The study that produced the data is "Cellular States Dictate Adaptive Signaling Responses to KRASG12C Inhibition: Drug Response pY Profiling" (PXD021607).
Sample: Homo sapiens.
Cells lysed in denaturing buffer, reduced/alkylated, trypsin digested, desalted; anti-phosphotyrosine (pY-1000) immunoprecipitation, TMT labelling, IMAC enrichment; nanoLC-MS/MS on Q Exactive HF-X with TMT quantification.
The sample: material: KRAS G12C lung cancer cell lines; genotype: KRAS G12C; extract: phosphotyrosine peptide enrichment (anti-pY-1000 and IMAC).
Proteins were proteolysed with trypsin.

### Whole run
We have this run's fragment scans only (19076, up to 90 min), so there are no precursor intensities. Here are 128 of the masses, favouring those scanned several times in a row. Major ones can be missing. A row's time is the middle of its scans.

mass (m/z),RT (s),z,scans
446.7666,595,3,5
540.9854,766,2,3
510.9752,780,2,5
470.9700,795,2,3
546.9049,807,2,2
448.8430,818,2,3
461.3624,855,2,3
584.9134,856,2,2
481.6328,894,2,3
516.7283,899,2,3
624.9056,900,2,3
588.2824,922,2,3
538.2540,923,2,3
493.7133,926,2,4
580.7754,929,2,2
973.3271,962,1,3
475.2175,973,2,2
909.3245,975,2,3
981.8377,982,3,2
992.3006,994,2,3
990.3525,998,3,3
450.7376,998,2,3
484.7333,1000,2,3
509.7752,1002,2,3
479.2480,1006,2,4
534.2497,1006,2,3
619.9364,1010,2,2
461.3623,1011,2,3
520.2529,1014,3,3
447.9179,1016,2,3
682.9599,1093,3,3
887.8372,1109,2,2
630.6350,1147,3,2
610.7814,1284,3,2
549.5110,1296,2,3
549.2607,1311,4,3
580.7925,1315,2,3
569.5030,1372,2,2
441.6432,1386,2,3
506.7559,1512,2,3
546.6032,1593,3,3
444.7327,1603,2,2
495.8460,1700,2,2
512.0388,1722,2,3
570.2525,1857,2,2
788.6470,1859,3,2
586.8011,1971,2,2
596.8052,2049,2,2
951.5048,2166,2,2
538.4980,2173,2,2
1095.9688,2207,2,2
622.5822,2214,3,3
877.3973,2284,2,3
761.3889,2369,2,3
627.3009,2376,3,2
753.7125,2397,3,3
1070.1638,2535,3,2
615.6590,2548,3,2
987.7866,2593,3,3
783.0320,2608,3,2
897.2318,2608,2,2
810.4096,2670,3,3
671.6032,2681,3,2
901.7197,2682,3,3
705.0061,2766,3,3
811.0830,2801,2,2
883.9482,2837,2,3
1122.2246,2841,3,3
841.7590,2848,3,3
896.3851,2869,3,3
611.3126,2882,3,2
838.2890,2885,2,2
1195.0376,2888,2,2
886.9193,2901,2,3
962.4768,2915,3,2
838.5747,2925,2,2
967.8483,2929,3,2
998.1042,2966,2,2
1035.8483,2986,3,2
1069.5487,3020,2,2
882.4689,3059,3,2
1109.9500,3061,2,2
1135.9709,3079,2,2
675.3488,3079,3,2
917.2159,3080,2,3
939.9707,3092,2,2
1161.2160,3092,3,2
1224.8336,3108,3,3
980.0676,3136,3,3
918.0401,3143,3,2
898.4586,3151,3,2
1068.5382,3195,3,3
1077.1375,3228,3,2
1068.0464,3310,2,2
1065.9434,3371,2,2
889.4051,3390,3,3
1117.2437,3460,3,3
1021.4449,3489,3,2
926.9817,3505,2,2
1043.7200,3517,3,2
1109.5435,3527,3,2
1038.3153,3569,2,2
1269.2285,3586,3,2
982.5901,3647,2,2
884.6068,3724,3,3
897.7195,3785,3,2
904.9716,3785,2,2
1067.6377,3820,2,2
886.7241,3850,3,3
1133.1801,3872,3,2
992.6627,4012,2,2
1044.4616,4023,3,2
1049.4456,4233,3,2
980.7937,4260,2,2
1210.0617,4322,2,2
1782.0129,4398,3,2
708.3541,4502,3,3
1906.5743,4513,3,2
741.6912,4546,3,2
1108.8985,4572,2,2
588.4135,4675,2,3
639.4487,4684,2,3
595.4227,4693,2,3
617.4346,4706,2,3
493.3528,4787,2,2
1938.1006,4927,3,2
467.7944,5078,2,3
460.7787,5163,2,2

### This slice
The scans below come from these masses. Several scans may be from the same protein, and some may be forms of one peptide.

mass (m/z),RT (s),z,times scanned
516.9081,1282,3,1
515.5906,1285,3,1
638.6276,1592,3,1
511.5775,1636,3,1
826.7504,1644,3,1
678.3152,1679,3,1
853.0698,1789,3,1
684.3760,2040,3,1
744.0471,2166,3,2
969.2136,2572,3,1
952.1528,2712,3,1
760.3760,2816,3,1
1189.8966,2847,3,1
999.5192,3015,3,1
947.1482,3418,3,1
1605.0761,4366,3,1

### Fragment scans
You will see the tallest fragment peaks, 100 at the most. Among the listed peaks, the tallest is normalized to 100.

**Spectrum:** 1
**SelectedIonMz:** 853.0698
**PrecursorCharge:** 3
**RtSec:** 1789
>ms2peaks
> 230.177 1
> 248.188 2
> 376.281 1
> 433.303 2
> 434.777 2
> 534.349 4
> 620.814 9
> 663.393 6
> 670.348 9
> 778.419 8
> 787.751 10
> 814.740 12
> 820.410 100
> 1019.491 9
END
Peaks accounted for: y1 (376.28) | y2 (433.30) | y3 (534.35) | y4 (663.39) | y5 (778.42) | b4++ (434.78) | b6++ (620.81) | b7++ (670.35) | y8-H3PO4 (1019.49) | precursor-H3PO4+++ (820.41)
Best candidate: (tmt)-SK(tmt)GHY(ph)EVTGS(ph)DDETGK(tmt) (confidence 0.80); or (tmt)-SK(tmt)GHY(ph)EVT(ph)GSDDETGK(tmt) (confidence 0.15)

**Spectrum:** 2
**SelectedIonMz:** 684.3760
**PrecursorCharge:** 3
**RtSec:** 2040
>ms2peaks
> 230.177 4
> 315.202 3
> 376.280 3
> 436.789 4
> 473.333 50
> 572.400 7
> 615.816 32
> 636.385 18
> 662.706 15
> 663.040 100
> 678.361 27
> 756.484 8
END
Peaks accounted for: y1 (376.28) | y2 (473.33) | y3 (572.40) | b4++ (436.79) | b6++ (615.82) | y5-CH4SO (756.48) | precursor-CH4SO+++ (662.71) | precursor-NH3+++ (678.36) | precursor-CH4SO+++ M+1 (663.04)
Best candidate: (tmt)-VK(tmt)GEY(ph)DM(ox)TVPK(tmt) isolated at M+1 (confidence 0.90)

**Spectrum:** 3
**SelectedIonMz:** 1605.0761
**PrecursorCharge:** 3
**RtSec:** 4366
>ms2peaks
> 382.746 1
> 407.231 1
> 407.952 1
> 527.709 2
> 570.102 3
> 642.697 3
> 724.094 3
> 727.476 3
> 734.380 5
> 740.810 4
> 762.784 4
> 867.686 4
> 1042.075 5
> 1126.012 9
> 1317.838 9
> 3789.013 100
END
Peaks accounted for: none
Best candidate: unassigned

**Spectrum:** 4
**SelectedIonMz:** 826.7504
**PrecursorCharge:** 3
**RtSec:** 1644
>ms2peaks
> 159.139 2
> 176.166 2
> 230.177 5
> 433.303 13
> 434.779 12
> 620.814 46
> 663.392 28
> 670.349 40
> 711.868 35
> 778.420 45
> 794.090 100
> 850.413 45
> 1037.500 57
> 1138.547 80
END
Peaks accounted for: y2 (433.30) | y4 (663.39) | y5 (778.42) | y8 (1037.50) | y9 (1138.55) | b4++ (434.78) | b6++ (620.81) | b7++ (670.35) | b11++ (850.41) | b8-H2O++ (711.87)
Best candidate: (tmt)-SK(tmt)GHY(ph)EVTGSDDETGK(tmt) isolated at M+1 (confidence 0.90)

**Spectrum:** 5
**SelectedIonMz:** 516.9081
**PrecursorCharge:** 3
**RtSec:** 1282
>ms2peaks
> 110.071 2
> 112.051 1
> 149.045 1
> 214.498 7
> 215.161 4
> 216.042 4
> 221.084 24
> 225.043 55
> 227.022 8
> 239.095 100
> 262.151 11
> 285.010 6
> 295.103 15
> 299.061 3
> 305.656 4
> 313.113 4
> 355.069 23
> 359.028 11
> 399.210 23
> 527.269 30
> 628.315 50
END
Peaks accounted for: y2 (262.15) | y3 (399.21) | y4 (527.27) | y5 (628.32) | y5-H2O++ (305.66) | imm. H (110.07) | imm. Y(ph) (216.04)
Best candidate: (tmt)-VY(ph)TTM(ox)TQHSR (confidence 0.80); or (tmt)-VYT(ph)TM(ox)TQHSR (confidence 0.05)

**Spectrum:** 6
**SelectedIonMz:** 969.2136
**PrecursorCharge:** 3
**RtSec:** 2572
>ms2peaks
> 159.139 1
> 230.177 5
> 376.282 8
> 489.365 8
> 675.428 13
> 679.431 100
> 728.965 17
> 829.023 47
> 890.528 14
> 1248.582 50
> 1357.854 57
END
Peaks accounted for: y1 (376.28) | y2 (489.37) | y4 (675.43) | y8 (1357.85) | y8++ (679.43) | y9++ (728.97) | y11++ (829.02) | b4 (890.53) | b6 (1248.58)
Best candidate: (tmt)-MK(tmt)GDY(ph)DVTVPK(tmt)VEGEIK(tmt) isolated at M+1 (confidence 0.90)

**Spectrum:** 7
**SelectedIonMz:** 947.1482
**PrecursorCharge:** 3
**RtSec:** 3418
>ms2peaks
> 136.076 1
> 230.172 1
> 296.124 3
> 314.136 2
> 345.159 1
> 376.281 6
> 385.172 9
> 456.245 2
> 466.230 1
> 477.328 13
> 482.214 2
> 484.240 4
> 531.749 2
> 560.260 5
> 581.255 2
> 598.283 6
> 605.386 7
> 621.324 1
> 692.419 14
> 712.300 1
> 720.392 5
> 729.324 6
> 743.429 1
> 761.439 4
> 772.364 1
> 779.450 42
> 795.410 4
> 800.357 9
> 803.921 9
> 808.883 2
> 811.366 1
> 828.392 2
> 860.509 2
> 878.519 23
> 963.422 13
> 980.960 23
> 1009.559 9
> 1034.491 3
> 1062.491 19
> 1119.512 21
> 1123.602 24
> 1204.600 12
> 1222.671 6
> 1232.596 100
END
Peaks accounted for: y1 (376.28) | y2 (477.33) | y3 (605.39) | y4 (692.42) | y5 (779.45) | y6 (878.52) | y7 (1009.56) | y8 (1123.60) | y9 (1222.67) | y13++ (803.92) | b4 (621.32) | b5 (720.39) | b6 (963.42) | b7 (1062.49) | b8 (1119.51) | b9 (1232.60) | y5-H2O (761.44) | y6-H2O (860.51) | y13-NH3++ (795.41) | a7 (1034.49) | a9 (1204.60) | internal PSE-H2O (296.12) | internal PSE (314.14) | internal VNM (345.16) | internal PSEA (385.17) | internal PSEAV (484.24) | internal PSEAVN (598.28) | imm. Y (136.08) | tag ion (230.17)
Best candidate: (tmt)-NYGGVY(ph)VGLPSEAVNMVSSQTK(tmt) isolated at M+1 (confidence 0.70); or (tmt)-NY(ph)GGVYVGLPSEAVNMVSSQTK(tmt) isolated at M+1 (confidence 0.25)

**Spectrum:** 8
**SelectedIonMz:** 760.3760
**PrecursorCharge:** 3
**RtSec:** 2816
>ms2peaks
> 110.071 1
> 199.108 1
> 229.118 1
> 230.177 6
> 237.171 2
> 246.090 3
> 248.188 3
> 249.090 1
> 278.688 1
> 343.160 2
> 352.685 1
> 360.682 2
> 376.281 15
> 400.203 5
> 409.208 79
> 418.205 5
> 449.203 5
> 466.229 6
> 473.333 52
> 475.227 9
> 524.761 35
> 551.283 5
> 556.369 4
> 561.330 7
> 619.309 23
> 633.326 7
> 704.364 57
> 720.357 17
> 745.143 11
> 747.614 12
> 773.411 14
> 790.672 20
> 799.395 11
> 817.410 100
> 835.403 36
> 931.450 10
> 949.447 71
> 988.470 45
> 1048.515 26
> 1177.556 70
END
Peaks accounted for: y1 (376.28) | y2 (619.31) | y3 (720.36) | y3++ (360.68) | y4 (817.41) | y4++ (409.21) | y5 (931.45) | y5++ (466.23) | y6 (988.47) | y7++ (551.28) | b4 (633.33) | b5 (704.36) | b6 (835.40) | b7 (949.45) | b8 (1048.52) | b9 (1177.56) | y4-H2O (799.40) | y4-H2O++ (400.20) | internal PT (199.11) | internal VE (229.12) | internal MN (246.09) | internal NVE (343.16)
Best candidate: (tmt)-MTNGAMNVEIGNPTY(ph)K(tmt) isolated at M+1 (confidence 0.99)

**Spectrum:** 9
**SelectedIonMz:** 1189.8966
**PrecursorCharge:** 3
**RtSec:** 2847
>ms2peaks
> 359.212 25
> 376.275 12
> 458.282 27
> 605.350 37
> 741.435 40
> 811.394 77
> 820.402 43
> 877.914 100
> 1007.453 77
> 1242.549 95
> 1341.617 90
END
Peaks accounted for: y1 (376.28) | y4 (741.44) | y10++ (820.40) | y11++ (877.91) | y14++ (1007.45) | b1 (359.21) | b2 (458.28) | b3 (605.35) | b9 (1242.55) | b10 (1341.62) | y10-H2O++ (811.39)
Best candidate: (tmt)-EVFSSC(cam)SSEVVLSGDDEEY(ph)QRIYTTK(tmt) isolated at M+1 (confidence 0.65); or (tmt)-EVFSSC(cam)SSEVVLSGDDEEYQRIY(ph)TTK(tmt) isolated at M+1 (confidence 0.20)

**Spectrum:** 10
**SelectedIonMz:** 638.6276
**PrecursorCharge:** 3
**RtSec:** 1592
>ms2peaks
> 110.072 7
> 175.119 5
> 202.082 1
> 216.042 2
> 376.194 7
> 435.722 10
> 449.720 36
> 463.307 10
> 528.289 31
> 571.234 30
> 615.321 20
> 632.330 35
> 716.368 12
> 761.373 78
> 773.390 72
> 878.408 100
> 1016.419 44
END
Peaks accounted for: y1 (175.12) | y5 (528.29) | y6 (615.32) | y7 (716.37) | y8 (773.39) | y9 (1016.42) | b3 (632.33) | b4 (761.37) | b5++ (449.72) | b6++ (571.23) | imm. H (110.07) | imm. Y(ph) (216.04)
Best candidate: (tmt)-C(cam)LEEHY(ph)GTSPGQAR (confidence 0.90)

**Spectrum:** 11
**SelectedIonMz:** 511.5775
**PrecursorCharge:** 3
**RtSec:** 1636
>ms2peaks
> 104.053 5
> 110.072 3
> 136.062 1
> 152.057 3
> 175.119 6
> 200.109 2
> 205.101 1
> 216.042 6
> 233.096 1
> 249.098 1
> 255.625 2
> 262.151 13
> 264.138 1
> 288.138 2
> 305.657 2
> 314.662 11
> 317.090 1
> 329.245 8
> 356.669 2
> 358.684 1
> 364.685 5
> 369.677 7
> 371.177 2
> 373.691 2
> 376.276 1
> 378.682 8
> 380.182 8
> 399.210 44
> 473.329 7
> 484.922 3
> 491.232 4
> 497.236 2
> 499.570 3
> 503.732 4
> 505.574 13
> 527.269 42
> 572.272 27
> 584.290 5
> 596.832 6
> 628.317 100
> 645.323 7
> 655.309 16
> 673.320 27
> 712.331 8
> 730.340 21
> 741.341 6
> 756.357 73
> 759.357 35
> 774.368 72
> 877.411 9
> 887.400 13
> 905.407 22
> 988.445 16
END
Peaks accounted for: y1 (175.12) | y2 (262.15) | y3 (399.21) | y3++ (200.11) | y4 (527.27) | y4++ (264.14) | y5 (628.32) | y5++ (314.66) | y6 (759.36) | y6++ (380.18) | b2 (572.27) | b3 (673.32) | b4 (774.37) | b5 (905.41) | y4-NH3++ (255.63) | y5-H2O++ (305.66) | y6-H2O (741.34) | y6-H2O++ (371.18) | b3-H2O (655.31) | b4-H2O (756.36) | b5-H2O (887.40) | b6-H2O (988.45) | a3 (645.32) | a5 (877.41) | precursor-H2O+++ (505.57) | internal TM-CO (205.10) | internal TM (233.10) | imm. M (104.05) | imm. H (110.07) | imm. Y(ph) (216.04)
Best candidate: (tmt)-VY(ph)TTMTQHSR (confidence 0.90); or (tmt)-Y(ph)VTTMTQHSR (confidence 0.10)

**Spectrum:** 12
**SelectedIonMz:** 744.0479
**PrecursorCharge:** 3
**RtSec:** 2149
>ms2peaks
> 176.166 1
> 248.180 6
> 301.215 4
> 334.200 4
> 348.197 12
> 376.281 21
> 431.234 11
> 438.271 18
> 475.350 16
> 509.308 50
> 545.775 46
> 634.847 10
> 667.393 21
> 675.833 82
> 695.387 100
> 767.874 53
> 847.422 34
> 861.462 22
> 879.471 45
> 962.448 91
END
Peaks accounted for: none
Best candidate: no peptide assigned

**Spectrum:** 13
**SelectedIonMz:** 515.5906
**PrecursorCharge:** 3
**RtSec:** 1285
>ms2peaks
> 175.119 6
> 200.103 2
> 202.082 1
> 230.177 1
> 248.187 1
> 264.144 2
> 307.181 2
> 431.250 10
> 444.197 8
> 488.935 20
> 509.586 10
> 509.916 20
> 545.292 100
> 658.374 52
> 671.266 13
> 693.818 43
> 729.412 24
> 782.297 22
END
Peaks accounted for: y1 (175.12) | y6++ (444.20) | b2 (431.25) | b3 (545.29) | b4 (658.37) | b5 (729.41) | y4-NH3 (671.27) | precursor-H2O+++ (509.59) | precursor-NH3+++ (509.92) | internal AQ (200.10) | internal SN (202.08)
Best candidate: (tmt)-NSNIAQNY(ph)RR (confidence 0.98)

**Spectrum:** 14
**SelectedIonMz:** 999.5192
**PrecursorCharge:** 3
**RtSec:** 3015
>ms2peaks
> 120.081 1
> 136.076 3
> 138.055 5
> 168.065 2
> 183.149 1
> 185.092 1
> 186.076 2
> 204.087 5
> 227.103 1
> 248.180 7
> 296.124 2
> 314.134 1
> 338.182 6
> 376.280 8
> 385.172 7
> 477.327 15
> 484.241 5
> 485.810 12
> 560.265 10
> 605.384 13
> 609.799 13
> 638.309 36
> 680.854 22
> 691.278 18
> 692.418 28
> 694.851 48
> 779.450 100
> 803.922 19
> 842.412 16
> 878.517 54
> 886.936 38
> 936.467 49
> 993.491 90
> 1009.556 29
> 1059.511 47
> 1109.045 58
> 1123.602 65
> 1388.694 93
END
Peaks accounted for: y1 (376.28) | y2 (477.33) | y3 (605.38) | y4 (692.42) | y5 (779.45) | y6 (878.52) | y7 (1009.56) | y8 (1123.60) | y13++ (803.92) | b7++ (560.27) | b8++ (609.80) | b9++ (638.31) | b10 (1388.69) | b10++ (694.85) | b14++ (886.94) | b15++ (936.47) | b16++ (993.49) | b13-H2O++ (842.41) | internal PS (185.09) | internal PSE-H2O (296.12) | internal PSE (314.13) | internal PSEA (385.17) | internal PSEAV (484.24) | imm. Y (136.08)
Best candidate: (tmt)-RNYGGVY(ph)VGLPSEAVNMVSSQTK(tmt) isolated at M+2 (confidence 0.70); or (tmt)-RNY(ph)GGVYVGLPSEAVNMVSSQTK(tmt) isolated at M+2 (confidence 0.25)

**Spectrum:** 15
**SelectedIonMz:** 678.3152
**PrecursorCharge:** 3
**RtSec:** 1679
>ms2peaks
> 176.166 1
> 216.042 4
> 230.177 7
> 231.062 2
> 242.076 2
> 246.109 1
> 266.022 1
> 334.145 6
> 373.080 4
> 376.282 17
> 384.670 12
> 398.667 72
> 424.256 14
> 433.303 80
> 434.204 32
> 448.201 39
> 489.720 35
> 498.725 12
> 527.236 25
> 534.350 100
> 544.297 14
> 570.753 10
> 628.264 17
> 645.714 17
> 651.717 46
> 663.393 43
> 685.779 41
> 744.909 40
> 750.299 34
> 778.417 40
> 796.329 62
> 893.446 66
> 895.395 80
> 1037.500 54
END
Peaks accounted for: y2 (433.30) | y3 (534.35) | y4 (663.39) | y5 (778.42) | y6 (893.45) | y8 (1037.50) | b2 (424.26) | b3++ (334.15) | b4 (796.33) | b4++ (398.67) | b5 (895.40) | b5++ (448.20) | b6++ (498.73) | b7++ (527.24) | b8++ (570.75) | b9++ (628.26) | b10++ (685.78) | b11++ (750.30) | b6-H2O++ (489.72) | internal DD (231.06) | internal TGS (246.11) | internal Y(ph)E (373.08) | imm. Y(ph) (216.04)
Best candidate: (tmt)-GHY(ph)EVTGSDDETGK(tmt) (confidence 0.99)

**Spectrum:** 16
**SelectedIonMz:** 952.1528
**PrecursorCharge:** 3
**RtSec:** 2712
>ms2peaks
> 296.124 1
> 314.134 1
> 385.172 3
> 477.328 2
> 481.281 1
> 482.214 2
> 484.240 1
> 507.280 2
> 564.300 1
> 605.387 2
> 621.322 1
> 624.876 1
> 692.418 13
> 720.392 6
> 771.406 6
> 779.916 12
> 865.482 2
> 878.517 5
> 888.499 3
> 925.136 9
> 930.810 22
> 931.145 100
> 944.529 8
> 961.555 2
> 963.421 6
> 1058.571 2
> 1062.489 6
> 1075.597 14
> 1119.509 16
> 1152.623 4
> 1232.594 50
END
Peaks accounted for: y2 (477.33) | y3 (605.39) | y4 (692.42) | y6 (878.52) | b2 (507.28) | b3 (564.30) | b4 (621.32) | b5 (720.39) | b6 (963.42) | b7 (1062.49) | b8 (1119.51) | b9 (1232.59) | y7-CH4SO (961.56) | y8-CH4SO (1075.60) | precursor-CH4SO+++ (930.81) | internal PSE-H2O (296.12) | internal PSE (314.13) | internal PSEA (385.17) | internal PSEAV (484.24)
Best candidate: (tmt)-NYGGVY(ph)VGLPSEAVNM(ox)VSSQTK(tmt) (confidence 0.90)

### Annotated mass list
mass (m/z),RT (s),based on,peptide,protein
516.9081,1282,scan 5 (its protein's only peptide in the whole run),(tmt)-VY(ph)TTM(ox)TQHSR (site uncertain),AHNAK2 (rests on one peptide)
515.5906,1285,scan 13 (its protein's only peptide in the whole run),(tmt)-NSNIAQNY(ph)RR,MTSS2 (rests on one peptide)
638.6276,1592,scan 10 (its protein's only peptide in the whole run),(tmt)-C(cam)LEEHY(ph)GTSPGQAR,BCAR3 (rests on one peptide)
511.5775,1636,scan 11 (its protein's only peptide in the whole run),(tmt)-VY(ph)TTMTQHSR,AHNAK2 (rests on one peptide)
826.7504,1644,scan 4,(tmt)-SK(tmt)GHY(ph)EVTGSDDETGK(tmt) isolated at M+1,AHNAK
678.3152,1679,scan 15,(tmt)-GHY(ph)EVTGSDDETGK(tmt),AHNAK
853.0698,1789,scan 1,(tmt)-SK(tmt)GHY(ph)EVTGS(ph)DDETGK(tmt) (site uncertain),AHNAK
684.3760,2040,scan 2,(tmt)-VK(tmt)GEY(ph)DM(ox)TVPK(tmt) isolated at M+1,AHNAK
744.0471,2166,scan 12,not assigned,-
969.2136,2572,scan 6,(tmt)-MK(tmt)GDY(ph)DVTVPK(tmt)VEGEIK(tmt) isolated at M+1,AHNAK
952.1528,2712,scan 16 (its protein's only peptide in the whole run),(tmt)-NYGGVY(ph)VGLPSEAVNM(ox)VSSQTK(tmt),OCC1 (rests on one peptide)
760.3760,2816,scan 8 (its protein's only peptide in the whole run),(tmt)-MTNGAMNVEIGNPTY(ph)K(tmt) isolated at M+1,LRP1 (rests on one peptide)
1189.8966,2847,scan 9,(tmt)-EVFSSC(cam)SSEVVLSGDDEEY(ph)QRIYTTK(tmt) isolated at M+1 (site uncertain),AHNAK
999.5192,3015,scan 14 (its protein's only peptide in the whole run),(tmt)-RNYGGVY(ph)VGLPSEAVNMVSSQTK(tmt) isolated at M+2 (site uncertain),OCC1 (rests on one peptide)
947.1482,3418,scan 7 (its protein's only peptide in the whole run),(tmt)-NYGGVY(ph)VGLPSEAVNMVSSQTK(tmt) isolated at M+1 (site uncertain),OCC1 (rests on one peptide)
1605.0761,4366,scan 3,not assigned,-

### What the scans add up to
- Scans 1, 2, 4, 6, 9 and 15: 5 peptides of Neuroblast differentiation-associated protein AHNAK (AHNAK, Q09666). These scans cover residues 103-128, 960-970, 1465-1481 and 5832-5847 of its 5890 residues.
- Scans 7, 14 and 16: 2 peptides of Overexpressed in colon carcinoma 1 protein (OCC1, Q8TAD7). These scans cover residues 36-58 of its 63 residues.